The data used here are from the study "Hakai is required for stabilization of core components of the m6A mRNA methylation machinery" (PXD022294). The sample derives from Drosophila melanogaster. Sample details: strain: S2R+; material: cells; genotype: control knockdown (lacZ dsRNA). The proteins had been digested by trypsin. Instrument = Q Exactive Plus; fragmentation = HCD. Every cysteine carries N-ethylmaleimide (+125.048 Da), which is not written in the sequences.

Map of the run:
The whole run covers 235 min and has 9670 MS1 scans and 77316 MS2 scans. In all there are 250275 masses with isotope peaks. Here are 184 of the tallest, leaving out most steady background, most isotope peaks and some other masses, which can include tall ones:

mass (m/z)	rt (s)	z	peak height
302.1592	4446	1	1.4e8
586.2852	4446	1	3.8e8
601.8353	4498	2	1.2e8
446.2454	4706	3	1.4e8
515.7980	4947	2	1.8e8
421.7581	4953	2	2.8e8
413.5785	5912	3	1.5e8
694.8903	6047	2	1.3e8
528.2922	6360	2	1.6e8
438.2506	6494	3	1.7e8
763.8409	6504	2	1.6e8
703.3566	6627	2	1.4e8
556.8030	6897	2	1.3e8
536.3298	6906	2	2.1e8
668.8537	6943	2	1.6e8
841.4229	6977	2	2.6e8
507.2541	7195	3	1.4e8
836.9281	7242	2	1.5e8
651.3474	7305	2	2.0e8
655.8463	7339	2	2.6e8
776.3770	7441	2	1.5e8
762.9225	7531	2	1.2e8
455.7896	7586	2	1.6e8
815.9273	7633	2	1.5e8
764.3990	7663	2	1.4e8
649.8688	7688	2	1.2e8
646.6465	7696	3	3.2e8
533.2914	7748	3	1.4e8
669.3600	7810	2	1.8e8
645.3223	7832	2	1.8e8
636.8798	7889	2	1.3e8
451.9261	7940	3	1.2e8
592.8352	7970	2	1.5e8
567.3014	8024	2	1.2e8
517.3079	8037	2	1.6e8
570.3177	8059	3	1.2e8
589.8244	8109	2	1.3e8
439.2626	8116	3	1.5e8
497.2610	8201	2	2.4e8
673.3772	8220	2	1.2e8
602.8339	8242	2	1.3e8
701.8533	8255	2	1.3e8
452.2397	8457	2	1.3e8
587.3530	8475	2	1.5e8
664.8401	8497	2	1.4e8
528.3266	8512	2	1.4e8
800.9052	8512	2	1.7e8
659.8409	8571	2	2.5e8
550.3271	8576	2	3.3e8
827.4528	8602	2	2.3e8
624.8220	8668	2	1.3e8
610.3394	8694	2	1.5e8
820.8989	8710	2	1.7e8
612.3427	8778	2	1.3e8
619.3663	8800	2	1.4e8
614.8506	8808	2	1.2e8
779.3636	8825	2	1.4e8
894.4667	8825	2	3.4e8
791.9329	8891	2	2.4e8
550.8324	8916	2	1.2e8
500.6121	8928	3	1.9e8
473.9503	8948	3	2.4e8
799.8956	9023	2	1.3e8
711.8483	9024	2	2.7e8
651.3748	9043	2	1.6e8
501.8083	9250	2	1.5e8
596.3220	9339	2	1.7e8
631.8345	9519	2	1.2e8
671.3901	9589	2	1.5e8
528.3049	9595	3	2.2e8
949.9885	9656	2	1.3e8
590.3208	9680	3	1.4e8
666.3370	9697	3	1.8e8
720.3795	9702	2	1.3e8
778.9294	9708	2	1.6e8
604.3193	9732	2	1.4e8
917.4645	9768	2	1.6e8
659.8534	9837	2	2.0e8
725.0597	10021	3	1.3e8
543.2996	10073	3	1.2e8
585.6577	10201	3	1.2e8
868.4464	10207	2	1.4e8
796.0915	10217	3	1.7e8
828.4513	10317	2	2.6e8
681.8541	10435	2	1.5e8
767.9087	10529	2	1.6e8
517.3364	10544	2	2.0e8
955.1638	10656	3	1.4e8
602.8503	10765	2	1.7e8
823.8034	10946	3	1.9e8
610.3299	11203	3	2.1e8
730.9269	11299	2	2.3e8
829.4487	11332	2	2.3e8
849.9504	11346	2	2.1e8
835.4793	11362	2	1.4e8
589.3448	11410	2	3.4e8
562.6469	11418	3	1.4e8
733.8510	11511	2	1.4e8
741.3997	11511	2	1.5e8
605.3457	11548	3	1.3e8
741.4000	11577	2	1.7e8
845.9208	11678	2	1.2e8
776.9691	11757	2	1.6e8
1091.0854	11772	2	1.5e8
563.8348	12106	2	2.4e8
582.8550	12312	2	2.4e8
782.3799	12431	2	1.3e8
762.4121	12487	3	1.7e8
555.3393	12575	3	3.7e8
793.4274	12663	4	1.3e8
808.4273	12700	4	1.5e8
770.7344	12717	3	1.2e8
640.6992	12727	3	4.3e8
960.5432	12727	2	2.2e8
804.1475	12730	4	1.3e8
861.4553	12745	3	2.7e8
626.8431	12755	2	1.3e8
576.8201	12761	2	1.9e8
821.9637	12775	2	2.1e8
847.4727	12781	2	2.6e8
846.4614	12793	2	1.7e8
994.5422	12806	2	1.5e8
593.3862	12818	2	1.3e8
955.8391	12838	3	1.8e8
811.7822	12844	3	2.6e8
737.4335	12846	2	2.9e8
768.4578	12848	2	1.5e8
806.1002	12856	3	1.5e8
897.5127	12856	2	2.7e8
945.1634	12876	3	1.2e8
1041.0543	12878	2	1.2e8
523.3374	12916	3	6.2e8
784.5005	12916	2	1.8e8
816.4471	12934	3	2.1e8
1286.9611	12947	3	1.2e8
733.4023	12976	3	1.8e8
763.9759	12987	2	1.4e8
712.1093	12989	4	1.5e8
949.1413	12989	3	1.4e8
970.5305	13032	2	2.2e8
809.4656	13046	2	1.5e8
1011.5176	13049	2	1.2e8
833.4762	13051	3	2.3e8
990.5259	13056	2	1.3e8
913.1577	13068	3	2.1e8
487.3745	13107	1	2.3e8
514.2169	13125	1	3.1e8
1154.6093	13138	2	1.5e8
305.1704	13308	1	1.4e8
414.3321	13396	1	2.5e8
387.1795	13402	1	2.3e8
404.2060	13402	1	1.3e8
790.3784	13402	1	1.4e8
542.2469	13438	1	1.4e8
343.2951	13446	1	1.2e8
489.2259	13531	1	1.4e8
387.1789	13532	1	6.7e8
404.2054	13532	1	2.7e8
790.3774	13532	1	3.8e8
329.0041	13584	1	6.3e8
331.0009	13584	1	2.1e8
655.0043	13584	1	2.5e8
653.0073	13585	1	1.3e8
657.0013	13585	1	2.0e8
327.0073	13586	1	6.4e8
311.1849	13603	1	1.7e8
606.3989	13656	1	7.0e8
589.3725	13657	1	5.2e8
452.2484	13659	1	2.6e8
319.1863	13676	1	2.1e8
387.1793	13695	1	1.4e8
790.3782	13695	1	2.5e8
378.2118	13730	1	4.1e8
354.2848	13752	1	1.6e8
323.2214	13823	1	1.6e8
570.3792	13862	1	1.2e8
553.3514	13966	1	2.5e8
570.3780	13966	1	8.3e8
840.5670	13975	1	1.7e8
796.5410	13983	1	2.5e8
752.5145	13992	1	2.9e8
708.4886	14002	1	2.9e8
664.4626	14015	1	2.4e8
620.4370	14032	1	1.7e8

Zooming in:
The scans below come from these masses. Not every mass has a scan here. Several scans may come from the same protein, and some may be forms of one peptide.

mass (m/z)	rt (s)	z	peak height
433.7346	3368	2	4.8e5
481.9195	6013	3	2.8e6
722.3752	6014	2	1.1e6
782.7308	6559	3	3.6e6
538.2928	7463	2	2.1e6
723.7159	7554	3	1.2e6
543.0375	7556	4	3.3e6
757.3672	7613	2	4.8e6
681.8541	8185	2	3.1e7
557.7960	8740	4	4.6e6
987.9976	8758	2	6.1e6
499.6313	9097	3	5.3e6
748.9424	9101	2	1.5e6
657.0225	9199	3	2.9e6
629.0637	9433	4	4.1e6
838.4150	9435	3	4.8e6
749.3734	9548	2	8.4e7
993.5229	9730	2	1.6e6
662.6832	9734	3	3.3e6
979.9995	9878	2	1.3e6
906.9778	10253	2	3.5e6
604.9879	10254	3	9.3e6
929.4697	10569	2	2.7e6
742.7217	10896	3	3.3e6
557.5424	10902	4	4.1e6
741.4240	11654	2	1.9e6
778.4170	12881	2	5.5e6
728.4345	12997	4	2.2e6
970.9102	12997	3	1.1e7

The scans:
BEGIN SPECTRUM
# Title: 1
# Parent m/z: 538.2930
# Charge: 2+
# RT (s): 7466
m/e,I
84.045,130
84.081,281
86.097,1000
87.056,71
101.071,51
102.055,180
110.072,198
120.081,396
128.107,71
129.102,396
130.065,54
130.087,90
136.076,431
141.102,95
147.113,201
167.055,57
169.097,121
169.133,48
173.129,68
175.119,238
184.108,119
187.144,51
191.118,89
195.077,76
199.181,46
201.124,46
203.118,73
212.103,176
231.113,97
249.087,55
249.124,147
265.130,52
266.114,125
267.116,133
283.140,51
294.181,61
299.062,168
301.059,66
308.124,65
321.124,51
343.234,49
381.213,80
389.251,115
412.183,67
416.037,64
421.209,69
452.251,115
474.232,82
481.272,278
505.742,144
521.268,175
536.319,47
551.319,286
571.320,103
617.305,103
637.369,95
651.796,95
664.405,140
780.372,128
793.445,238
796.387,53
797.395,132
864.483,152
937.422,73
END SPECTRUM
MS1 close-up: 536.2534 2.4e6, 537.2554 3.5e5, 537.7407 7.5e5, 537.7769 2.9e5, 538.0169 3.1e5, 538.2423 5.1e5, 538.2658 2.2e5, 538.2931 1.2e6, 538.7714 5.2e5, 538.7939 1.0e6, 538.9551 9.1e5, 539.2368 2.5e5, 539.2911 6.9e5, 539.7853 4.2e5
Match: NPAEIVASFK (very strong)
Source protein: Lysine-specific demethylase 5 (Kdm5, Q9VMJ7)
What each peak is: Imm-E-H2O (84.05), Imm-K-NH3 (84.08), Imm-L/I (86.10), a1 (87.06), Imm-E (102.06), Imm-F (120.08), y1-H2O (129.10), y1-NH3 (130.09), internal PA-CO (141.10), y1 (147.11), internal PA (169.10), a2 (184.11), b2-NH3 (195.08), b2 (212.10), b3-H2O (265.13), b3-NH3 (266.11), b3 (283.14), y2 (294.18), y3 (381.21), b4 (412.18), y4 (452.25), y9²⁺ (481.27), y5 (551.32), y6 (664.41), y7 (793.45), y8 (864.48)

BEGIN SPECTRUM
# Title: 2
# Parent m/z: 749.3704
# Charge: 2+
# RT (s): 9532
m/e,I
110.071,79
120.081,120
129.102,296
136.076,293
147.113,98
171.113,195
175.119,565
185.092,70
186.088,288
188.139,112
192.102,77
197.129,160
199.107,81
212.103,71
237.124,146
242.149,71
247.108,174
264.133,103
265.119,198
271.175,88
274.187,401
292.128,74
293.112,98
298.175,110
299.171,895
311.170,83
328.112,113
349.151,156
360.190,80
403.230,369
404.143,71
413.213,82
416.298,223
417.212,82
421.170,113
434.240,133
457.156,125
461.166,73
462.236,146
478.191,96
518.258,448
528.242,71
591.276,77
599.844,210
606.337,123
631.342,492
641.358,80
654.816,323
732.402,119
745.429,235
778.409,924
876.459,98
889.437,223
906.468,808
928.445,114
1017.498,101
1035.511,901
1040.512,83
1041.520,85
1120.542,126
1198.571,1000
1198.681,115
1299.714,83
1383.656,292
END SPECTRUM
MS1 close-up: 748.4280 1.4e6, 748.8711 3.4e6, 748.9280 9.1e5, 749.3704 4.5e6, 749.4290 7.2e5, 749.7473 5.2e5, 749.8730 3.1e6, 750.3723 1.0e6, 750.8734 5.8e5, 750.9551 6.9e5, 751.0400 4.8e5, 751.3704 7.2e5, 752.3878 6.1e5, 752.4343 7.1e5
Match: YTLDEMPLM[Oxidation]LQK (strong)
Source protein: Lysine-specific demethylase 5 (Kdm5, Q9VMJ7)
What each peak is: y1-H2O (129.10), Imm-Y (136.08), y1 (147.11), a2 (237.12), b2-H2O (247.11), b2 (265.12), b3-H2O (360.19), y4-NH3 (518.26), y5-NH3 (631.34), y6 (745.43), y7 (876.46), y9 (1120.54)
Another precursor seems to contribute: IGQYEQFLDEVR/2 at m/z 748.87, with b2 (171.11), y1 (175.12), y2 (274.19), b3 (299.17), y3 (403.23), b4 (462.24), b5 (591.28), y6 (778.41), y7 (906.47), y8 (1035.51), y9 (1198.57), y11 (1383.66)

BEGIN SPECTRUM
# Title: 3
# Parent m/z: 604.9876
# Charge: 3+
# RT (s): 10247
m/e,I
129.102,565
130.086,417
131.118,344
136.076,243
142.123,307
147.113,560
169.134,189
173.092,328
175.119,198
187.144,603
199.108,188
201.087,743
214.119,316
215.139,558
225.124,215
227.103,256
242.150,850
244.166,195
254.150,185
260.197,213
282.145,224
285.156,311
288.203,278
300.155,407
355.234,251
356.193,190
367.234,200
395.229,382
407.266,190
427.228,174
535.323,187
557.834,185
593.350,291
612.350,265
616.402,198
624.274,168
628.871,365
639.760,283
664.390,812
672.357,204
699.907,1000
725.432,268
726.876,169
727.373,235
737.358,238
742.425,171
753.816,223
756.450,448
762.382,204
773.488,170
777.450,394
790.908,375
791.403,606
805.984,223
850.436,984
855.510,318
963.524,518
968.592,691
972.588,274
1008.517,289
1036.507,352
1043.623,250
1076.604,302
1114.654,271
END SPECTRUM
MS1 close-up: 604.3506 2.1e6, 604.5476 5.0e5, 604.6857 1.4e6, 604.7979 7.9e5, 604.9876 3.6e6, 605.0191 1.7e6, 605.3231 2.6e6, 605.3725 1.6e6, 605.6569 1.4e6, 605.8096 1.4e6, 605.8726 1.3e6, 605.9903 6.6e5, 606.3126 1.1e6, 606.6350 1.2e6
Match: LTQQHELGEIEQFLK (very strong)
Source protein: Lysine-specific demethylase 5 (Kdm5, Q9VMJ7)
What each peak is: y1-H2O (129.10), y1-NH3 (130.09), y1 (147.11), a2 (187.14), b2 (215.14), y2 (260.20), y3 (407.27), y4 (535.32), y12-H2O²⁺ (726.88), y12-NH3²⁺ (727.37), b6 (737.36), y6 (777.45), y13-H2O²⁺ (790.91), y13-NH3²⁺ (791.40), b7 (850.44), y8 (963.52), a9 (1008.52), b9 (1036.51), y9 (1076.60)
Another precursor seems to contribute: EAVLAAAAAAAQAALDKKK/3 at m/z 604.35, with b2 (201.09), b3 (300.16), y7 (773.49), y9 (972.59), y10 (1043.62), y11 (1114.65)

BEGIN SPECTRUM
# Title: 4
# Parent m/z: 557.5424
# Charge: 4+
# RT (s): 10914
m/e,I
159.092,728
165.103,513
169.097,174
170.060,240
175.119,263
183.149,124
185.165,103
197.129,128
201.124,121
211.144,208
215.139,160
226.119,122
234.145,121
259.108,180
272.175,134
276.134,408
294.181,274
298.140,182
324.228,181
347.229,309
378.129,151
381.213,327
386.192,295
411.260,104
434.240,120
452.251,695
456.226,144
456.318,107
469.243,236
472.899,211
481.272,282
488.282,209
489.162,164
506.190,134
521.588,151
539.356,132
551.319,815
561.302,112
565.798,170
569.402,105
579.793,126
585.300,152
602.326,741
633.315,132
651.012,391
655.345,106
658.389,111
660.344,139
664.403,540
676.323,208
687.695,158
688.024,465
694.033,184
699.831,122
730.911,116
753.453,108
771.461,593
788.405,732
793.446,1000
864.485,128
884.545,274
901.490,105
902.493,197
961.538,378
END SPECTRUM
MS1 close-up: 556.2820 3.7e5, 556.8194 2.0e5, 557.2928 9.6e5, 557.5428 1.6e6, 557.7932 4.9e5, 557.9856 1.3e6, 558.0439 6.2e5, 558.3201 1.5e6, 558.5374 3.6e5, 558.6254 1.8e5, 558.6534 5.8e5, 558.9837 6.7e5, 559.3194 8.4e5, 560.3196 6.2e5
Match: FQDDFLKEKNPAEIVASFK via the M+1 peak (very strong)
Source protein: Lysine-specific demethylase 5 (Kdm5, Q9VMJ7)
What each peak is: b2-NH3 (259.11), b2 (276.13), y2 (294.18), internal PAE (298.14), internal DDF (378.13), y3 (381.21), y4-H2O (434.24), y4 (452.25), internal EKNP (469.24), y9²⁺ (481.27), b4-NH3 (489.16), b4 (506.19), b13³⁺ (521.59), y5 (551.32), b10²⁺ (633.32), y17³⁺ (651.01), y6 (664.40), y13²⁺ (730.91), y7 (793.45), y8 (864.49), y9 (961.54)

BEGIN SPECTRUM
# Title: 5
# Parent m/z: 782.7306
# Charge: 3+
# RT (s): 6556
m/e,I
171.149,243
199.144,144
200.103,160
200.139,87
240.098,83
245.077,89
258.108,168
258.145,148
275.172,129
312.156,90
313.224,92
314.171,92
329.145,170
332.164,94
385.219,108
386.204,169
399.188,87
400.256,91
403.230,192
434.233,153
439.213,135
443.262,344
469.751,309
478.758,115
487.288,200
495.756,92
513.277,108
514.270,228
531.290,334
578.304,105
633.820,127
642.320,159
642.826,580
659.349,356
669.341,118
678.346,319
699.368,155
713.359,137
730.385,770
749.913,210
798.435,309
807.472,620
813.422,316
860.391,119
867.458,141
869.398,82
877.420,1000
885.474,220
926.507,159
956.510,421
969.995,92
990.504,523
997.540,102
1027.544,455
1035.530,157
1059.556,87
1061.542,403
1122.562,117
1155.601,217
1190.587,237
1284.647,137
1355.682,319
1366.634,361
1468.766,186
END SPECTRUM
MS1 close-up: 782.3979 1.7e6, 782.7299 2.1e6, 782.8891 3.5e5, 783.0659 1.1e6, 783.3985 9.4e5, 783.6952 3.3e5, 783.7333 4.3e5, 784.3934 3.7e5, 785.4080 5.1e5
Match: KALSSPDVSAAQEAIM[Oxidation]AQQQQK via the M+1 peak (very strong)
Source protein: Lysine-specific demethylase 5 (Kdm5, Q9VMJ7)
What each peak is: internal AQ (200.10), b2 (200.14), internal QE-H2O (240.10), internal QE (258.11), y2-NH3 (258.15), y2 (275.17), internal PDV (312.16), b3 (313.22), internal EAI (314.17), internal AQE (329.15), internal AIM[Oxidation] (332.16), y3-H2O (385.22), y3-NH3 (386.20), internal SPDV (399.19), b4 (400.26), y3 (403.23), b9-H2O²⁺ (434.23), y7²⁺ (439.21), b10-H2O²⁺ (469.75), b10²⁺ (478.76), b5 (487.29), y8²⁺ (495.76), y4-H2O (513.28), b11²⁺ (514.27), y4 (531.29), b12²⁺ (578.30), b13-H2O²⁺ (633.82), y5-NH3 (642.32), b13²⁺ (642.83), y5 (659.35), b14-H2O²⁺ (669.34), b14²⁺ (678.35), b7 (699.37), y6-NH3 (713.36), y6 (730.39), b8 (798.44), y7-CH4SO (813.42), y7-NH3 (860.39), b9-H2O (867.46), y7 (877.42), b9 (885.47), y8-CH4SO (926.51), b10 (956.51), y8 (990.50), y9-CH4SO (997.54), b11 (1027.54), y9 (1061.54), b12 (1155.60), y10 (1190.59), b13 (1284.65), b14 (1355.68), b15 (1468.77)

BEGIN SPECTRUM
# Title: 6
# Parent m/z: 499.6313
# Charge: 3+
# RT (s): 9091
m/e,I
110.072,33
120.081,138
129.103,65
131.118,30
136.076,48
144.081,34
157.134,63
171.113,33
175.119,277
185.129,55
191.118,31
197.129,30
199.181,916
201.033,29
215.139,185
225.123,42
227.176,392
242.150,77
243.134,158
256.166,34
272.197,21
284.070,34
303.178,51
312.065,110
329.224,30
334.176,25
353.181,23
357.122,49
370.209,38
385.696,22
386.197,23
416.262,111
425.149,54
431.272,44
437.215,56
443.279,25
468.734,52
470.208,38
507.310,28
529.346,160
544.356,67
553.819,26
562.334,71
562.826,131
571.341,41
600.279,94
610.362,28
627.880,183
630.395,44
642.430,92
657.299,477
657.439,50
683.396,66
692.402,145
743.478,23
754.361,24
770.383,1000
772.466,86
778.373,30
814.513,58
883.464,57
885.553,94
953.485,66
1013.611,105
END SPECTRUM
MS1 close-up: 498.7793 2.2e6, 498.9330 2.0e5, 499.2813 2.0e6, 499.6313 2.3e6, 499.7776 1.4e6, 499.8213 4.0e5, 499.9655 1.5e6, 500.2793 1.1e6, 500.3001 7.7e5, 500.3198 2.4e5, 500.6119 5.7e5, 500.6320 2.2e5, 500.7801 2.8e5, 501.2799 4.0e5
Match: IELQQLDLLQKR (very strong)
Source protein: Lysine-specific demethylase 5 (Kdm5, Q9VMJ7)
What each peak is: y1 (175.12), a2 (215.14), b2-H2O (225.12), b2 (243.13), y5²⁺ (329.22), internal LQQ (370.21), y3 (431.27), y7²⁺ (443.28), y8²⁺ (507.31), y4 (544.36), y9-H2O²⁺ (562.33), y9-NH3²⁺ (562.83), y9²⁺ (571.34), y10²⁺ (627.88), y5 (657.44), y11-H2O²⁺ (683.40), y11²⁺ (692.40), y6 (772.47), y7 (885.55), y8 (1013.61)
Another precursor seems to contribute: LAALQTLLR/2 at m/z 499.82, with b2 (185.13), b3 (256.17), y5 (630.40), y6 (743.48), y7 (814.51)

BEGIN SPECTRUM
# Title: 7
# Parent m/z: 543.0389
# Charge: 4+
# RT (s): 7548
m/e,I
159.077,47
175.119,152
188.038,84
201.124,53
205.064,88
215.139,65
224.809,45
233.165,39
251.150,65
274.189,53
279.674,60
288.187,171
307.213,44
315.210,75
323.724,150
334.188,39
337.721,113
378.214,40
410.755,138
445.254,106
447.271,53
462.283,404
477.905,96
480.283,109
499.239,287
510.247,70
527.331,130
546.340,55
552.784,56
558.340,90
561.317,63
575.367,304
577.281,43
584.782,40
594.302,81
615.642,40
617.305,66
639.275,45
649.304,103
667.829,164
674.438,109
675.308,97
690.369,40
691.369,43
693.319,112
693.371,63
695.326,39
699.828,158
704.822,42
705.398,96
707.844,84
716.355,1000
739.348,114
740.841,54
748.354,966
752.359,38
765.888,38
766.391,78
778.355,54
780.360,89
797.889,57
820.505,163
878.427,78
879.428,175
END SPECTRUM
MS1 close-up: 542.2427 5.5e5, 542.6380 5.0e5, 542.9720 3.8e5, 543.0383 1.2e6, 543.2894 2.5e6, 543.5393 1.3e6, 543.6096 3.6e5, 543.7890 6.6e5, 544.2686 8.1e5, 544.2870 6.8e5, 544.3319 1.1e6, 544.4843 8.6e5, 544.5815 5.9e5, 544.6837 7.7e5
Match: KPVHLVPTEM[Oxidation]VEREFWR (very strong)
Source protein: Lysine-specific demethylase 5 (Kdm5, Q9VMJ7)
What each peak is: y1 (175.12), internal HL (251.15), b5-NH3²⁺ (279.67), b5²⁺ (288.19), b3-H2O (307.21), internal PVH (334.19), b6²⁺ (337.72), b4-NH3 (445.25), internal PVHL (447.27), b4 (462.28), y11³⁺ (499.24), internal PVHLV (546.34), y8-CH4SO²⁺ (552.78), b5-NH3 (558.34), b5 (575.37), y8²⁺ (584.78), y14³⁺ (615.64), y9-CH4SO²⁺ (617.31), y9²⁺ (649.30), y10-CH4SO²⁺ (667.83), b6 (674.44), y10²⁺ (699.83), y11-CH4SO²⁺ (716.36), y11-H2O²⁺ (739.35), y11²⁺ (748.35), y12-CH4SO²⁺ (765.89), y12²⁺ (797.89)

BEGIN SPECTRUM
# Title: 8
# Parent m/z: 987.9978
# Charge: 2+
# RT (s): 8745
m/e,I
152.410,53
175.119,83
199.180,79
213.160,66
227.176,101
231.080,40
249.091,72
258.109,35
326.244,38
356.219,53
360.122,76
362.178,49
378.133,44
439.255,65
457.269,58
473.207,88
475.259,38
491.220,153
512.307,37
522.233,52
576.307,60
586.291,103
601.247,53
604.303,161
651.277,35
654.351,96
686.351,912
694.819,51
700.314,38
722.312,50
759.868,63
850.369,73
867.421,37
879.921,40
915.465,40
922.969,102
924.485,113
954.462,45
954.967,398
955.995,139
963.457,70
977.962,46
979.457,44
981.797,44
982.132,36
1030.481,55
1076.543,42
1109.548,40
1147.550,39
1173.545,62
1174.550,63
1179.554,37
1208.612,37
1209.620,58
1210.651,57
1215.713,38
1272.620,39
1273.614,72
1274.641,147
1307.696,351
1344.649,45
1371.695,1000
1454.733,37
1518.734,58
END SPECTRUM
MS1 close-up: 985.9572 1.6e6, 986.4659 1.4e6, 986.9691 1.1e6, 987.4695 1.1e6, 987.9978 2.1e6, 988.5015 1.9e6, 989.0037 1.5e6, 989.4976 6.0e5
Match: ILETM[Oxidation]PPTLLQAEAM[Oxidation]ER (very strong)
Source protein: Lysine-specific demethylase 5 (Kdm5, Q9VMJ7)
What each peak is: y1 (175.12), a2 (199.18), b2 (227.18), internal TM[Oxidation]-H2O (231.08), internal TM[Oxidation] (249.09), b3 (356.22), internal ETM[Oxidation]-H2O (360.12), internal ETM[Oxidation] (378.13), b4-H2O (439.26), b4 (457.27), internal LETM[Oxidation] (491.22), y4 (522.23), a5 (576.31), b5-H2O (586.29), b5 (604.30), y5 (651.28), y12-CH4SO²⁺ (654.35), y12²⁺ (686.35), y6 (722.31), y13²⁺ (759.87), y7 (850.37), p-CH4SO²⁺ (956.00), y8 (963.46), y9 (1076.54), y11-CH4SO (1210.65), y11 (1274.64), b12-NH3 (1307.70), y12 (1371.70), y13-CH4SO (1454.73), y13 (1518.73)

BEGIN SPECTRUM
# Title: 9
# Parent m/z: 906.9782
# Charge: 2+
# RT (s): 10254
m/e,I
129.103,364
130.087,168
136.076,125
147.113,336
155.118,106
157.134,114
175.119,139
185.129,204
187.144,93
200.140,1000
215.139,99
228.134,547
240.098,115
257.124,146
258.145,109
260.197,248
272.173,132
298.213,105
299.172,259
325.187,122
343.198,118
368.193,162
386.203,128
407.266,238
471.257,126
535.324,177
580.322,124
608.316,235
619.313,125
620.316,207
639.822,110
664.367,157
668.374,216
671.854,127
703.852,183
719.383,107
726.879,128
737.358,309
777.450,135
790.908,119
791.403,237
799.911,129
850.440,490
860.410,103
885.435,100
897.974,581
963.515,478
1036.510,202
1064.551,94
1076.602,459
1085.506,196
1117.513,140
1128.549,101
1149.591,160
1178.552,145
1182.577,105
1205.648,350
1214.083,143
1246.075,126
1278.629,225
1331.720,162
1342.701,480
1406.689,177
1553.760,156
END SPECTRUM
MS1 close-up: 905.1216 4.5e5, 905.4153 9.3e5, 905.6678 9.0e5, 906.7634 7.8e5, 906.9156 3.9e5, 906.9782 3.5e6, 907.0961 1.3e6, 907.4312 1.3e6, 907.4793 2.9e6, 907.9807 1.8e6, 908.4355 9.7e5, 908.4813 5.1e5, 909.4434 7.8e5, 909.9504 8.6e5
The same neutral mass as scan 3, in a different charge state and at about the same time. Recurring here: scan 3's b9, y1, y2, y3, y4, y6, y8 and y9.
Match: LTQQHELGEIEQFLK (very strong)
Source protein: Lysine-specific demethylase 5 (Kdm5, Q9VMJ7)
What each peak is: y1-H2O (129.10), y1-NH3 (130.09), y1 (147.11), a2 (187.14), b2 (215.14), internal QQ (257.12), y2 (260.20), b3-H2O (325.19), b3 (343.20), y3 (407.27), b4 (471.26), y4 (535.32), a5 (580.32), b5 (608.32), b11²⁺ (639.82), y5 (664.37), y11²⁺ (671.85), b12²⁺ (703.85), y12-H2O²⁺ (726.88), b6 (737.36), y6 (777.45), y13-H2O²⁺ (790.91), y13-NH3²⁺ (791.40), y13²⁺ (799.91), b7 (850.44), p-H2O²⁺ (897.97), y8 (963.52), b9 (1036.51), y9 (1076.60), b10 (1149.59), y10 (1205.65), b11 (1278.63), y11 (1342.70), b12 (1406.69), b13 (1553.76)

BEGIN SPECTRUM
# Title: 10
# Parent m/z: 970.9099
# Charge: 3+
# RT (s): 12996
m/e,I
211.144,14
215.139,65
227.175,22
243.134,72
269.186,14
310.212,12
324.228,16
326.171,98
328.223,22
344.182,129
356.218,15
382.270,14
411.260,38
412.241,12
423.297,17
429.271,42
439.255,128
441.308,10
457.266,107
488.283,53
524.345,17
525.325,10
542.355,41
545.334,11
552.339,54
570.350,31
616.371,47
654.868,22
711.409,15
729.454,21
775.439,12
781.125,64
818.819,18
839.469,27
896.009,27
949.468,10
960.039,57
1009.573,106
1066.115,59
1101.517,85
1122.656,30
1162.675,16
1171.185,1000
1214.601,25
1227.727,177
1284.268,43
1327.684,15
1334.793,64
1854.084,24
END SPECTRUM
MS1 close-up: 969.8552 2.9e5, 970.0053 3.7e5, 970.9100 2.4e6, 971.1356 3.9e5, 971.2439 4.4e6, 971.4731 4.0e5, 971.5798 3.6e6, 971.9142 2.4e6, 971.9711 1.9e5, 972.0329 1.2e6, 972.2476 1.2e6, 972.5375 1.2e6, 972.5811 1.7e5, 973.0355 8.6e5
Match: LETILPLLVQLQQLPIRLPEDEALR (very strong)
Source protein: Lysine-specific demethylase 5 (Kdm5, Q9VMJ7)
What each peak is: internal LP (211.14), a2 (215.14), internal IL (227.18), b2 (243.13), internal TIL-H2O (310.21), internal ILP (324.23), b3-H2O (326.17), internal TIL (328.22), b3 (344.18), internal PLLV (423.30), a4 (429.27), b4-H2O (439.26), b4 (457.27), y4 (488.28), a5 (542.36), b5-H2O (552.34), b5 (570.35), y11²⁺ (654.87), y12²⁺ (711.41), y13²⁺ (775.44), y14²⁺ (839.47), y15²⁺ (896.01), y16²⁺ (960.04), y17²⁺ (1009.57), y18²⁺ (1066.12), y19²⁺ (1122.66), y20-NH3²⁺ (1162.68), y20²⁺ (1171.19), y21²⁺ (1227.73), y22²⁺ (1284.27), y23²⁺ (1334.79)

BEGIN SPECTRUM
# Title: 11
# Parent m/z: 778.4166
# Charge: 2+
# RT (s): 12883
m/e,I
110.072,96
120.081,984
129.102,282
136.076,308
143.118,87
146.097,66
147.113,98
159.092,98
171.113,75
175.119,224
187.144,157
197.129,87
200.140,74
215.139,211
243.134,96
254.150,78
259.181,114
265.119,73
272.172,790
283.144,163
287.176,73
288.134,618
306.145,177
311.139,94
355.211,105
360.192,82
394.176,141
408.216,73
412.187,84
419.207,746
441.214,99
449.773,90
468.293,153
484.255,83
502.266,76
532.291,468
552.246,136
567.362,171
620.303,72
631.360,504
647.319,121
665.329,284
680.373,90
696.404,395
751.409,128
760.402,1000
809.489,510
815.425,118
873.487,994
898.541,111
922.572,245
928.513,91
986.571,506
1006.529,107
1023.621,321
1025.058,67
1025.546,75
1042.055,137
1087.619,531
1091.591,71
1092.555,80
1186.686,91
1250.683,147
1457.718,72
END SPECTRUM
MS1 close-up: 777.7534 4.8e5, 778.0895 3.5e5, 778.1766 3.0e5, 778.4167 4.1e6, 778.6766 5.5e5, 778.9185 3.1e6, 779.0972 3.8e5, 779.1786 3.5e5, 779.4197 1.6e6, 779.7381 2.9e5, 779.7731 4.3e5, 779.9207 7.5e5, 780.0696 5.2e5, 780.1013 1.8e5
Match: GTFYTLLEVLM[Oxidation]PR (very strong)
Source protein: Lysine-specific demethylase 5 (Kdm5, Q9VMJ7)
What each peak is: Imm-F (120.08), Imm-Y (136.08), y1 (175.12), internal TL-CO (187.14), internal TL-H2O (197.13), internal TL (215.14), internal LE (243.13), internal YT (265.12), y2 (272.17), internal FY-CO (283.14), b3-H2O (288.13), b3 (306.15), internal FY (311.14), y3-CH4SO (355.21), internal VLM[Oxidation] (360.19), internal TFY-H2O (394.18), internal TFY (412.19), y3 (419.21), y4-CH4SO (468.29), y4 (532.29), b5-H2O (552.25), y5-CH4SO (567.36), y5 (631.36), b6-H2O (665.33), y6-CH4SO (696.40), y6 (760.40), y7-CH4SO (809.49), y7 (873.49), y8-CH4SO (922.57), y8 (986.57), b9-H2O (1006.53), y9-CH4SO (1023.62), y9 (1087.62), y10-CH4SO (1186.69), y10 (1250.68)

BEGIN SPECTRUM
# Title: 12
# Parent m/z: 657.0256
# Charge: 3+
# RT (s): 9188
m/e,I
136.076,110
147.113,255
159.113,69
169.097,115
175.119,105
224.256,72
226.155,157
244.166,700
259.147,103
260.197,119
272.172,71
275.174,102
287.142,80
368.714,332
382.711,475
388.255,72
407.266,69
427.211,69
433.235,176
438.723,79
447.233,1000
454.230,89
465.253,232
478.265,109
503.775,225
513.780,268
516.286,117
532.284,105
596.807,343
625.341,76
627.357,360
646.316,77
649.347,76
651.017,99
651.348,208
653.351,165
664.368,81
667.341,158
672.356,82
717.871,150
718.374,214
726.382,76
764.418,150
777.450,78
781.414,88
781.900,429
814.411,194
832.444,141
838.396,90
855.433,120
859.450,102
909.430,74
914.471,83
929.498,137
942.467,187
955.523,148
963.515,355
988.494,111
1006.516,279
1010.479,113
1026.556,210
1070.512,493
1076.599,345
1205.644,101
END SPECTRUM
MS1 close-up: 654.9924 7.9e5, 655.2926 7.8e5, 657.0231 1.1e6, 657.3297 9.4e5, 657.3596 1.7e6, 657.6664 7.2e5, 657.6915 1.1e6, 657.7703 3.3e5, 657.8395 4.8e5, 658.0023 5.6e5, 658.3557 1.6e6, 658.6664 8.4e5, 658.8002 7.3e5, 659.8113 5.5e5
Against scan 9, the neutral mass is about 156.11 Da heavier. Recurring here: scan 9's y1, y2, y3, y5, y6, y8, y9 and y10. Moved by the same mass, divided by the ion's charge: scan 9's b4 to 627.36 (b5 here), b5 to 764.42 (b6 here), b11²⁺ to 717.87 (b12²⁺ here), b12²⁺ to 781.90 (b13²⁺ here).
Match: RLTQQHELGEIEQFLK (strong)
Source protein: Lysine-specific demethylase 5 (Kdm5, Q9VMJ7)
What each peak is: y1 (147.11), y2 (260.20), b6²⁺ (382.71), y3 (407.27), b7-NH3²⁺ (438.72), b7²⁺ (447.23), b8²⁺ (503.78), b9²⁺ (532.28), b10²⁺ (596.81), b5 (627.36), p-H2O³⁺ (651.02), p-NH3³⁺ (651.35), b11²⁺ (653.35), y5 (664.37), b12²⁺ (717.87), b12²⁺ iso1 (718.37), b6 (764.42), y6 (777.45), b13²⁺ (781.90), b14²⁺ (855.43), y8 (963.52), y9 (1076.60), y10 (1205.64)
Another precursor seems to contribute: VPENINFPAEEENVLQK/3 at m/z 657.33, with y3 (388.26), b6 (667.34), b7 (814.41), y7 (859.45), y8 (988.49)

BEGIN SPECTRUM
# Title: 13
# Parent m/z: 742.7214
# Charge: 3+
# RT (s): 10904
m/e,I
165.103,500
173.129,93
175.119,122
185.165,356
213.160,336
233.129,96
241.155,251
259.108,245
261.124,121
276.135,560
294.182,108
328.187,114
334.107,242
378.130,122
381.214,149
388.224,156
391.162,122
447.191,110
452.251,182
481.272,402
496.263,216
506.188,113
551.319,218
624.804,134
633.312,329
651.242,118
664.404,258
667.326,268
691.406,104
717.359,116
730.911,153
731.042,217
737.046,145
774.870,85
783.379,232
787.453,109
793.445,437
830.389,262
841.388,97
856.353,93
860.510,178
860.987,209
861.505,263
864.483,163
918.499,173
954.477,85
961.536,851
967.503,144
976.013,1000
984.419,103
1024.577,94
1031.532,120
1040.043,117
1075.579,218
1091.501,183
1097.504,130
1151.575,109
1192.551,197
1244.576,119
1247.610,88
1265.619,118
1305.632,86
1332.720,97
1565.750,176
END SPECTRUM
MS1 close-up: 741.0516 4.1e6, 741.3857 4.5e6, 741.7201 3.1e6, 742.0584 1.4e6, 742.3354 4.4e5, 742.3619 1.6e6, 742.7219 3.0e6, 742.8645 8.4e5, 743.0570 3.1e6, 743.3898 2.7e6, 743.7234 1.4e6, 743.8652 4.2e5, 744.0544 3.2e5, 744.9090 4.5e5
Against scan 1, the neutral mass is about 1150.57 Da heavier. Shared peaks include that scan's y2, y3, y4, y5, y6, y7, y8 and y9²⁺.
Match: FQDDFLKEKNPAEIVASFK (very strong)
Source protein: Lysine-specific demethylase 5 (Kdm5, Q9VMJ7)
What each peak is: internal IV-CO (185.17), internal IV (213.16), b2-NH3 (259.11), b2 (276.14), y2 (294.18), internal DDF (378.13), y3 (381.21), y7-H2O²⁺ (388.22), b3 (391.16), y4 (452.25), y9²⁺ (481.27), b4 (506.19), y5 (551.32), b10-NH3²⁺ (624.80), b10²⁺ (633.31), y6 (664.40), b12²⁺ (717.36), y13²⁺ (730.91), p-NH3³⁺ (737.05), y14²⁺ (787.45), y7 (793.45), y15²⁺ (860.99), y8 (864.48), y16²⁺ (918.50), y9 (961.54), y17-NH3²⁺ (967.50), y17²⁺ (976.01), y18²⁺ (1040.04), y10 (1075.58), b9 (1151.58), b10-H2O (1247.61), b10 (1265.62), y12 (1332.72)

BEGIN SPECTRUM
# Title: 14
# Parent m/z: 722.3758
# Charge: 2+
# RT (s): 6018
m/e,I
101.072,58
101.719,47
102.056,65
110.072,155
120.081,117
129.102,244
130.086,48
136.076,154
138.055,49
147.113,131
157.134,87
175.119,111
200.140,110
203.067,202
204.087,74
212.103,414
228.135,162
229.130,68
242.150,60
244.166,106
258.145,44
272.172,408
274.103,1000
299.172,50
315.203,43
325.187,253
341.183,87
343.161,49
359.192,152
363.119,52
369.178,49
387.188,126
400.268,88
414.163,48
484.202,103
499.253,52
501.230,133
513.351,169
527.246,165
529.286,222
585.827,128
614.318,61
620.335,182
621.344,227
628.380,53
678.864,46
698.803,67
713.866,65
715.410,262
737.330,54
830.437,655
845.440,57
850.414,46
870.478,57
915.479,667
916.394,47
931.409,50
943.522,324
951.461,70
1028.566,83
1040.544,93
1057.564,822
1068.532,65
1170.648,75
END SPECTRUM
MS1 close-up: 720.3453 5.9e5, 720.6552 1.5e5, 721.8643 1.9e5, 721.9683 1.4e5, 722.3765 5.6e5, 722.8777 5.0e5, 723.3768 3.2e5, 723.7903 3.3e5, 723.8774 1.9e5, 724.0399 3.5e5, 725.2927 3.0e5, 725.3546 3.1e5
Match: SDAINIDSDLKPR (very strong)
Source protein: Lysine-specific demethylase 5 (Kdm5, Q9VMJ7)
What each peak is: y1 (175.12), internal IN-CO (200.14), b2 (203.07), internal IN (228.14), y2 (272.17), b3 (274.10), internal AIN (299.17), internal NID (343.16), a4 (359.19), b4-H2O (369.18), b4 (387.19), y3 (400.27), b5-NH3 (484.20), b5 (501.23), y4 (513.35), y9²⁺ (529.29), y10²⁺ (585.83), b6 (614.32), y11²⁺ (621.34), y5 (628.38), y12²⁺ (678.86), p-NH3²⁺ (713.87), y6 (715.41), y7 (830.44), b9 (931.41), y8 (943.52), y9-NH3 (1040.54), y9 (1057.56), y10 (1170.65)
Another precursor seems to contribute: SDPNLPSTDLSAPK/2 at m/z 721.36, with y1 (147.11), y2 (244.17), y3 (315.20), b4 (414.16), b5 (527.25), y9 (915.48), y10 (1028.57)

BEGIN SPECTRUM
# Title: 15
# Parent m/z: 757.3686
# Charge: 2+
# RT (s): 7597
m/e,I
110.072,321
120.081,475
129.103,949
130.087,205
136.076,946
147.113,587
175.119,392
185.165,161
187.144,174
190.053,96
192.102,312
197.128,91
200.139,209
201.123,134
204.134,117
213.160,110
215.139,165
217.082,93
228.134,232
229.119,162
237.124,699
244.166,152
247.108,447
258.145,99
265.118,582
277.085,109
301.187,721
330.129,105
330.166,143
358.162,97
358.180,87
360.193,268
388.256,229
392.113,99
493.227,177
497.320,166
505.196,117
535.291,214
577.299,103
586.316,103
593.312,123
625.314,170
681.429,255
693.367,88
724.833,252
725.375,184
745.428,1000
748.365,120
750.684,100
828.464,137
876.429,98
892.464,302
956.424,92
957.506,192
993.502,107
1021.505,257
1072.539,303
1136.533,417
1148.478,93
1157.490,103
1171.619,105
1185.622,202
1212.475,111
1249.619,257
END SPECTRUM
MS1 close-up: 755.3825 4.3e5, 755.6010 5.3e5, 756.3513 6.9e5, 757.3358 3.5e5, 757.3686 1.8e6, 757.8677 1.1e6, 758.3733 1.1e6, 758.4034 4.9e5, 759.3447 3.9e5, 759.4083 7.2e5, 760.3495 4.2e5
Compared with scan 2, the neutral mass is about 16.00 Da heavier. Recurring here: that scan's b2, y1 and y6. Shifted by that mass: that scan's y7 to 892.46, y9 to 1136.53.
Match: YTLDEM[Oxidation]PLM[Oxidation]LQK (very strong)
Source protein: Lysine-specific demethylase 5 (Kdm5, Q9VMJ7)
What each peak is: y1-H2O (129.10), y1-NH3 (130.09), Imm-Y (136.08), y1 (147.11), internal TL-CO (187.14), internal TL-H2O (197.13), internal LD-CO (201.12), internal TL (215.14), internal LD (229.12), a2 (237.12), b2-H2O (247.11), y2-NH3 (258.15), b2 (265.12), internal EM[Oxidation] (277.09), internal TLD (330.17), internal LDE (358.16), internal M[Oxidation]PL (358.18), b3-H2O (360.19), y3 (388.26), internal DEM[Oxidation] (392.11), b4 (493.23), internal LDEM[Oxidation] (505.20), y4 (535.29), y10-CH4SO²⁺ (593.31), y10²⁺ (625.31), y6-CH4SO (681.43), y6 (745.43), p-H2O²⁺ (748.37), y7-CH4SO (828.46), y7 (892.46), y8-CH4SO (957.51), y8 (1021.51), y9-CH4SO (1072.54), y9 (1136.53), y10-CH4SO (1185.62), y10 (1249.62)

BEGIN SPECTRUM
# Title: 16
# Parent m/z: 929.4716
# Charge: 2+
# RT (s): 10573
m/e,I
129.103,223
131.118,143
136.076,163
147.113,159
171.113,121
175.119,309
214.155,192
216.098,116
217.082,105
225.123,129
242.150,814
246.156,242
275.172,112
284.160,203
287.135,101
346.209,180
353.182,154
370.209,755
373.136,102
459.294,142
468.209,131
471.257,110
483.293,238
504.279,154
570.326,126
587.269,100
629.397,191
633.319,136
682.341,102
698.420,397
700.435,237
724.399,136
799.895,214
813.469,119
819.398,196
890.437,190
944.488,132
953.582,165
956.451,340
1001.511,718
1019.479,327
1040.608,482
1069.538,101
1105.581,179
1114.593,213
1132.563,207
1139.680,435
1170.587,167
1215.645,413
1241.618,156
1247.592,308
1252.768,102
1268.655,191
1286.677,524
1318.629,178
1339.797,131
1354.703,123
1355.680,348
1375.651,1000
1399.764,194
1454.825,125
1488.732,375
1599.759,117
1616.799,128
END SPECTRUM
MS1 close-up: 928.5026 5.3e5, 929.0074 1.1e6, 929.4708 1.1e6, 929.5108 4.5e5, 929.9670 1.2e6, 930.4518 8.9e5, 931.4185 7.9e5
Match: LQQIGADIEAWESQAAK (very strong)
Source protein: Lysine-specific demethylase 5 (Kdm5, Q9VMJ7)
What each peak is: y1-H2O (129.10), y1 (147.11), a2 (214.16), b2-NH3 (225.12), b2 (242.15), internal SQA (287.14), b3-NH3 (353.18), b3 (370.21), b4 (483.29), y5 (504.28), y6 (633.32), y15-H2O²⁺ (799.90), y7 (819.40), y8 (890.44), y9 (1019.48), y10 (1132.56), y11 (1247.59), y12 (1318.63), y13 (1375.65), y14 (1488.73), y15-NH3 (1599.76), y15 (1616.80)

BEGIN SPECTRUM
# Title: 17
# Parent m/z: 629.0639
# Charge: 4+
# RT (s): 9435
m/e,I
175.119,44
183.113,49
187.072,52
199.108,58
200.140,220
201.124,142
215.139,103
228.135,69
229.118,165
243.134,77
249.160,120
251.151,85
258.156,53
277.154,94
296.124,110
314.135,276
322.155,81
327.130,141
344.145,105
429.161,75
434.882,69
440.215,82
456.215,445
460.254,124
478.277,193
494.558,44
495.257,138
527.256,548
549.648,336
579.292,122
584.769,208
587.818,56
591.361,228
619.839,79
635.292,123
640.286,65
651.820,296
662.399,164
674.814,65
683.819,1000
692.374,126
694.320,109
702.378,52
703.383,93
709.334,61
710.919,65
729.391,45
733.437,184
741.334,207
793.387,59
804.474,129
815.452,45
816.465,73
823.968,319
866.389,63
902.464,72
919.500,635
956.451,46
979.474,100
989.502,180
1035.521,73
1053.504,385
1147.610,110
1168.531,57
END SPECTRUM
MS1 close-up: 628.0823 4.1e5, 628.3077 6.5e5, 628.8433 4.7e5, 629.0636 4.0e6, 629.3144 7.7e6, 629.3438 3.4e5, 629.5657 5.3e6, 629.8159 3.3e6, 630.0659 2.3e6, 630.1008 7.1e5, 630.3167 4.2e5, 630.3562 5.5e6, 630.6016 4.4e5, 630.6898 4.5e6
Match: NLLHIAAADLDPTDPYVDKEM[Oxidation]R (very strong)
Source protein: Lysine-specific demethylase 5 (Kdm5, Q9VMJ7)
What each peak is: y1 (175.12), internal AD (187.07), internal PT (199.11), a2 (200.14), internal DL-CO (201.12), b2 (228.14), internal DL (229.12), internal LH (251.15), y2-CH4SO (258.16), internal DPT-H2O (296.12), internal DPT (314.14), y2 (322.16), internal DLD (344.15), internal DPTD (429.16), y11³⁺ (456.22), b9²⁺ (460.25), b4 (478.28), y12³⁺ (494.56), y8-CH4SO²⁺ (495.26), y8²⁺ (527.26), y4 (579.29), y9²⁺ (584.77), b5 (591.36), y10²⁺ (635.29), y11-CH4SO²⁺ (651.82), b6 (662.40), y11-H2O²⁺ (674.81), y11²⁺ (683.82), y5 (694.32), y12-CH4SO²⁺ (709.33), y6-CH4SO (729.39), b7 (733.44), y12²⁺ (741.33), y6 (793.39), b8 (804.47), b9 (919.50), y7 (956.45), y8-CH4SO (989.50), y8 (1053.50), b11 (1147.61), y9 (1168.53)

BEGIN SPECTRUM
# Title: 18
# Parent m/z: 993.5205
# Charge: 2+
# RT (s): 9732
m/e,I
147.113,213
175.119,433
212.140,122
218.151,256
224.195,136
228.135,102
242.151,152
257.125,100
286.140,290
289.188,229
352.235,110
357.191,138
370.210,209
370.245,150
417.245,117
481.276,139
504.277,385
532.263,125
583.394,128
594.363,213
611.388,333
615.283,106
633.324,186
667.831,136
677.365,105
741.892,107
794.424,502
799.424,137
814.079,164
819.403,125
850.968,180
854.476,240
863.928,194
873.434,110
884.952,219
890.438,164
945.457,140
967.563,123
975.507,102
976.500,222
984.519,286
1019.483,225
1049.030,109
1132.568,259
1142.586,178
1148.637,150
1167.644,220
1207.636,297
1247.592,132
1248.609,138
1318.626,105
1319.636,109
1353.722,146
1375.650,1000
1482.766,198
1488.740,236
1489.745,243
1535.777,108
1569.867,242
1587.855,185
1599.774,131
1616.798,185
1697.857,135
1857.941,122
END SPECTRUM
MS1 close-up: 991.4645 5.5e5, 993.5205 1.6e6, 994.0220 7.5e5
Relative to scan 16, this peptide measures about 128.10 Da heavier. Shared peaks include that scan's y8, y9, y10, y11, y12, y13, y14 and y15. Shifted by that mass: that scan's b2 to 370.25 (b3 here), b4 to 611.39 (b5 here).
Match: KLQQIGADIEAWESQAAK (very strong)
Source protein: Lysine-specific demethylase 5 (Kdm5, Q9VMJ7)
What each peak is: y1 (147.11), y2 (218.15), internal LQ (242.15), internal QQ (257.13), y3 (289.19), b3-H2O (352.24), internal LQQ (370.21), b3 (370.25), y4 (417.25), b4-NH3 (481.28), y5 (504.28), a5 (583.39), b5-NH3 (594.36), b5 (611.39), y6 (633.32), b12²⁺ (677.37), b13²⁺ (741.89), y7 (819.40), b8 (854.48), y16-H2O²⁺ (863.93), b16²⁺ (884.95), y8 (890.44), b9 (967.56), p-H2O²⁺ (984.52), y9 (1019.48), y10 (1132.57), b11 (1167.64), y11 (1247.59), y12 (1318.63), y12 iso1 (1319.64), b12 (1353.72), y13 (1375.65), b13 (1482.77), y14 (1488.74), y14 iso1 (1489.75), y15-NH3 (1599.77), y15 (1616.80), b15 (1697.86), y17 (1857.94)

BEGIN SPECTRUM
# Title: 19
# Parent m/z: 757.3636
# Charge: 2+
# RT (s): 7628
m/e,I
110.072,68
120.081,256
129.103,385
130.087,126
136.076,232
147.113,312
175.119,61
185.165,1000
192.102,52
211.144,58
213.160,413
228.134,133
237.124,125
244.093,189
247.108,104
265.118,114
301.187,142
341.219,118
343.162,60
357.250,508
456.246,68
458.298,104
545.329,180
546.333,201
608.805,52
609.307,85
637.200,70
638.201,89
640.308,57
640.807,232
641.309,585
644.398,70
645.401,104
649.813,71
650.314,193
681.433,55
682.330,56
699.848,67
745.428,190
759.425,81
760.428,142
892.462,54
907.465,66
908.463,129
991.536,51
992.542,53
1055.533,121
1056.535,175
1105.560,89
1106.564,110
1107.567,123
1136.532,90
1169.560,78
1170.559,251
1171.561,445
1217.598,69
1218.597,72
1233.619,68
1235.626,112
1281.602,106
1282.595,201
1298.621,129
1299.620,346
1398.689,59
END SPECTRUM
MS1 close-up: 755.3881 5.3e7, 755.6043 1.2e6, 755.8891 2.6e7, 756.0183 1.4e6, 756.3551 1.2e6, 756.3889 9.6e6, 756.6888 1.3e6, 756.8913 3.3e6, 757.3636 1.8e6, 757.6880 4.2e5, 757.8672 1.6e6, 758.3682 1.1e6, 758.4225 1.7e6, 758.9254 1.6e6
Same precursor as scan 15. Shared peaks include scan 15's b2, y1, y6, y7 and y9.
Match: YTLDEM[Oxidation]PLM[Oxidation]LQK (strong)
Source protein: Lysine-specific demethylase 5 (Kdm5, Q9VMJ7)
What each peak is: y1-H2O (129.10), y1-NH3 (130.09), Imm-Y (136.08), y1 (147.11), a2 (237.12), b2-H2O (247.11), b2 (265.12), y6-CH4SO (681.43), y6 (745.43), y7 (892.46), y9 (1136.53)

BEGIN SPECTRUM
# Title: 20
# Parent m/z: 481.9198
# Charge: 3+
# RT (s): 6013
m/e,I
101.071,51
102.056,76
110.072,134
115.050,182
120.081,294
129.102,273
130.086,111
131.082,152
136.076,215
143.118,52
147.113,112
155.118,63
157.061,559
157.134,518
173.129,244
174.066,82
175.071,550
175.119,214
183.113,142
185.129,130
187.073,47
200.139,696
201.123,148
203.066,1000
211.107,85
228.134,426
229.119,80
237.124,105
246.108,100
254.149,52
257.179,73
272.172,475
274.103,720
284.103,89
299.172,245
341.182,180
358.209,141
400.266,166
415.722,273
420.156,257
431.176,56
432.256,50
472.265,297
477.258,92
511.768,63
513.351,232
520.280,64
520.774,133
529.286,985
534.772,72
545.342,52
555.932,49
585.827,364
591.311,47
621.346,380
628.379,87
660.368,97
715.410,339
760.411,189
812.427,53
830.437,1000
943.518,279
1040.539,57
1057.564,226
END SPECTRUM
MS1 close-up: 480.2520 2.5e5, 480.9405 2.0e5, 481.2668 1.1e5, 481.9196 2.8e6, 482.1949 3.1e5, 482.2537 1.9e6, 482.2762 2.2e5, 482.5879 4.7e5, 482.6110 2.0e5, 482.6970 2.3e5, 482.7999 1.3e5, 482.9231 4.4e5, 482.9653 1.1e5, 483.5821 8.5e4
The same neutral mass as scan 14, at another charge and at about the same time. Recurring here: that scan's y5, y6, y7, y8, y9, y9²⁺, y10²⁺ and y11²⁺.
Match: SDAINIDSDLKPR (very strong)
Source protein: Lysine-specific demethylase 5 (Kdm5, Q9VMJ7)
What each peak is: internal AI-CO (157.13), a2 (175.07), y1 (175.12), internal AI (185.13), internal DA (187.07), internal IN-CO (200.14), internal ID-CO (201.12), b2 (203.07), internal IN (228.13), internal ID (229.12), a3 (246.11), y4²⁺ (257.18), y2 (272.17), b3 (274.10), internal AIN (299.17), y6²⁺ (358.21), y3 (400.27), y7²⁺ (415.72), internal IDSD (431.18), y8²⁺ (472.27), y4 (513.35), y9-H2O²⁺ (520.28), y9-NH3²⁺ (520.77), y9²⁺ (529.29), y10²⁺ (585.83), y11²⁺ (621.35), y5 (628.38), y6 (715.41), y7-H2O (812.43), y7 (830.44), y8 (943.52), y9-NH3 (1040.54), y9 (1057.56)

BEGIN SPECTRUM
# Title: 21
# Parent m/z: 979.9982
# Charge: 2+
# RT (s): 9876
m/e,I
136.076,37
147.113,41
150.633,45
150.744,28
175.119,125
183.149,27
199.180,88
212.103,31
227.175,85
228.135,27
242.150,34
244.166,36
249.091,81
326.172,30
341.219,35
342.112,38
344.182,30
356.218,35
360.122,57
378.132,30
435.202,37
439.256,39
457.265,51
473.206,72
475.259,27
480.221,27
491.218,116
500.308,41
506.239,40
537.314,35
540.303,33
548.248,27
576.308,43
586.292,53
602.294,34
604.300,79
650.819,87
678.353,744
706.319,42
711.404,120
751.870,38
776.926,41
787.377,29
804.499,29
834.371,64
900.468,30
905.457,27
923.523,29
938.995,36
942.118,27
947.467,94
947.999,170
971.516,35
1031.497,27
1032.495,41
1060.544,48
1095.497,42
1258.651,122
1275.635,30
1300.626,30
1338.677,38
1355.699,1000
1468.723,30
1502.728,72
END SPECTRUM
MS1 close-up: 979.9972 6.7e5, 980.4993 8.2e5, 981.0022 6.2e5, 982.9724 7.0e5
Relative to scan 8, the neutral mass is about 16.00 Da lighter. Recurring here: that scan's b2, b3, b4, b5 and y1. Moved by the same mass: scan 8's y4 to 506.24, y6 to 706.32, y7 to 834.37, y8 to 947.47, y9 to 1060.54.
Match: ILETM[Oxidation]PPTLLQAEAMER (very strong)
Source protein: Lysine-specific demethylase 5 (Kdm5, Q9VMJ7)
What each peak is: y1 (175.12), a2 (199.18), b2 (227.18), internal LQ (242.15), internal TM[Oxidation] (249.09), internal LET-H2O (326.17), internal LET (344.18), b3 (356.22), internal ETM[Oxidation]-H2O (360.12), internal ETM[Oxidation] (378.13), y3 (435.20), b4-H2O (439.26), b4 (457.27), internal LETM[Oxidation] (491.22), y4 (506.24), b5-CH4SO (540.30), a5 (576.31), b5-H2O (586.29), b5 (604.30), y12²⁺ (678.35), y6 (706.32), y13²⁺ (751.87), y7 (834.37), y8 (947.47), p-CH4SO²⁺ (948.00), y9 (1060.54), y11 (1258.65), y12-NH3 (1338.68), y12 (1355.70), y13 (1502.73)

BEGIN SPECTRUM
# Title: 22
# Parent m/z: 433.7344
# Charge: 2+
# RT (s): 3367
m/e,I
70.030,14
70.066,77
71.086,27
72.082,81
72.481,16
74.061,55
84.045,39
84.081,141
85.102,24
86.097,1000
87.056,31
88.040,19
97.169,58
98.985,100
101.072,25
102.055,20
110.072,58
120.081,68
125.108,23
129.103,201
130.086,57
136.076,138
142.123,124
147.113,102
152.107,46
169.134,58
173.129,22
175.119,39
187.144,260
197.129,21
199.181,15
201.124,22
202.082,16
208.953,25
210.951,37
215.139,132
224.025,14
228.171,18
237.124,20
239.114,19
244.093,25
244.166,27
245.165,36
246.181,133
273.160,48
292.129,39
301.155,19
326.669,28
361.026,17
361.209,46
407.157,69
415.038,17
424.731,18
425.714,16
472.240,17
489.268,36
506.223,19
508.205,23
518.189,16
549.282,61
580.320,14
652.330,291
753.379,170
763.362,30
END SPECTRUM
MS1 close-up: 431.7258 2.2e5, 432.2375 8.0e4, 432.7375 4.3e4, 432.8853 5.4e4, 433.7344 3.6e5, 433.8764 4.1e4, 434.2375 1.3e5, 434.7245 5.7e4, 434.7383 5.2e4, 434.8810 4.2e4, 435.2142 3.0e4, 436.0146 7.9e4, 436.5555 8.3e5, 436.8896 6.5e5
Match: LTYQDVK (very strong)
Source protein: Lysine-specific demethylase 5 (Kdm5, Q9VMJ7)
What each peak is: Imm-V (72.08), Imm-T (74.06), Imm-Q-NH3 (84.05), Imm-K-NH3 (84.08), Imm-L/I (86.10), Imm-D (88.04), Imm-Q (101.07), y1-H2O (129.10), y1-NH3 (130.09), Imm-Y (136.08), y1 (147.11), a2 (187.14), b2-H2O (197.13), b2 (215.14), y2-H2O (228.17), internal QD (244.09), y2 (246.18), internal YQ (292.13), y5²⁺ (326.67), y3 (361.21), internal YQD (407.16), p-H2O²⁺ (424.73), y4-NH3 (472.24), y4 (489.27), internal YQDV (506.22), internal TYQD (508.21), y5 (652.33), y6 (753.38)

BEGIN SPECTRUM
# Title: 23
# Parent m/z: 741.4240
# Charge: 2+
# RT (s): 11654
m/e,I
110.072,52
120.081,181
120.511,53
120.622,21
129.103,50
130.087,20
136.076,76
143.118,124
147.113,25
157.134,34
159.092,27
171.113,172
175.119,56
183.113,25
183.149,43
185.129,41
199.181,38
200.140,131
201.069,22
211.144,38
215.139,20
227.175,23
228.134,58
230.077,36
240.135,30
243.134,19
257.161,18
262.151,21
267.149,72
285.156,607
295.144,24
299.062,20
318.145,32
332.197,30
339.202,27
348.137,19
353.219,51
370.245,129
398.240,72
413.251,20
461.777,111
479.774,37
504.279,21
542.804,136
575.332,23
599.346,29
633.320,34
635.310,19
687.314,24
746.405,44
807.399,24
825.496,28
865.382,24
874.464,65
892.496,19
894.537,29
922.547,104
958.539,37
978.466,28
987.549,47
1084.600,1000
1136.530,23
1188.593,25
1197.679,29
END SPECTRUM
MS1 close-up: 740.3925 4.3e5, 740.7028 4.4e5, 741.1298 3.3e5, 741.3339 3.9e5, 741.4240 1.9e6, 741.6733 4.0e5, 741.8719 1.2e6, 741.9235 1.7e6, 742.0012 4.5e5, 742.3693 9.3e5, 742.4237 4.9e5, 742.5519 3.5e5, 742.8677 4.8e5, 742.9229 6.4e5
Match: GLNIPIQLEELSR (strong)
Source protein: Lysine-specific demethylase 5 (Kdm5, Q9VMJ7)
What each peak is: a2 (143.12), b2 (171.11), y1 (175.12), internal IP-CO (183.15), internal LN-CO (200.14), internal IP (211.14), internal LE-CO (215.14), internal LN (228.13), internal LE (243.13), a3 (257.16), y2 (262.15), b3 (285.16), internal PIQ (339.20), a4 (370.25), b4 (398.24), y4 (504.28), y9²⁺ (542.80), y10²⁺ (599.35), y5 (633.32), y6 (746.41), y7 (874.46), y8 (987.55), y9 (1084.60), y10 (1197.68)

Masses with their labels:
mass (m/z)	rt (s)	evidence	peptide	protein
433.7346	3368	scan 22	LTYQDVK	Kdm5
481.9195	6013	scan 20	SDAINIDSDLKPR	Kdm5
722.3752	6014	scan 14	SDAINIDSDLKPR	Kdm5
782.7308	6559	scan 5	KALSSPDVSAAQEAIM[Oxidation]AQQQQK via the M+1 peak	Kdm5
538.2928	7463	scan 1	NPAEIVASFK	Kdm5
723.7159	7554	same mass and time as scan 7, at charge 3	KPVHLVPTEM[Oxidation]VEREFWR	Kdm5
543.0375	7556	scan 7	KPVHLVPTEM[Oxidation]VEREFWR	Kdm5
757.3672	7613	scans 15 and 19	YTLDEM[Oxidation]PLM[Oxidation]LQK	Kdm5
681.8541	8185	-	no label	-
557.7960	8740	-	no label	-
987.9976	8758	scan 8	ILETM[Oxidation]PPTLLQAEAM[Oxidation]ER	Kdm5
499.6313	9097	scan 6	IELQQLDLLQKR	Kdm5
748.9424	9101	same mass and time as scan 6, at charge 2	IELQQLDLLQKR	Kdm5
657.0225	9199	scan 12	RLTQQHELGEIEQFLK	Kdm5
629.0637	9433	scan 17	NLLHIAAADLDPTDPYVDKEM[Oxidation]R	Kdm5
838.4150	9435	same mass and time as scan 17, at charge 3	NLLHIAAADLDPTDPYVDKEM[Oxidation]R	Kdm5
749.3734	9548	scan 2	YTLDEMPLM[Oxidation]LQK	Kdm5
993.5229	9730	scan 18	KLQQIGADIEAWESQAAK	Kdm5
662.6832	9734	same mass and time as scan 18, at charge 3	KLQQIGADIEAWESQAAK	Kdm5
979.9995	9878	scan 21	ILETM[Oxidation]PPTLLQAEAMER	Kdm5
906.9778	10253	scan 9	LTQQHELGEIEQFLK	Kdm5
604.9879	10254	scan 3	LTQQHELGEIEQFLK	Kdm5
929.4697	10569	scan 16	LQQIGADIEAWESQAAK	Kdm5
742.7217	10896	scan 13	FQDDFLKEKNPAEIVASFK	Kdm5
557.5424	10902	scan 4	FQDDFLKEKNPAEIVASFK via the M+1 peak	Kdm5
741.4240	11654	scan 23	GLNIPIQLEELSR	Kdm5
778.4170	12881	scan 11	GTFYTLLEVLM[Oxidation]PR	Kdm5
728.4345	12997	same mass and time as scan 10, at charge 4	LETILPLLVQLQQLPIRLPEDEALR	Kdm5
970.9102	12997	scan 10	LETILPLLVQLQQLPIRLPEDEALR	Kdm5

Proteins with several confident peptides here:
- Scans 1, 2, 3, 4, 5, 6, 7, 8, 9, 10, 11, 12, 13, 14, 15, 16, 17, 18, 19, 20, 21, 22 and 23: 17 peptides of Lysine-specific demethylase 5 (Kdm5, Q9VMJ7). These scans cover residues 535-551, 874-885, 1042-1053, 1073-1119, 1123-1138, 1189-1201, 1224-1268, 1359-1383, 1398-1419 and 1528-1544 of its 1838 residues.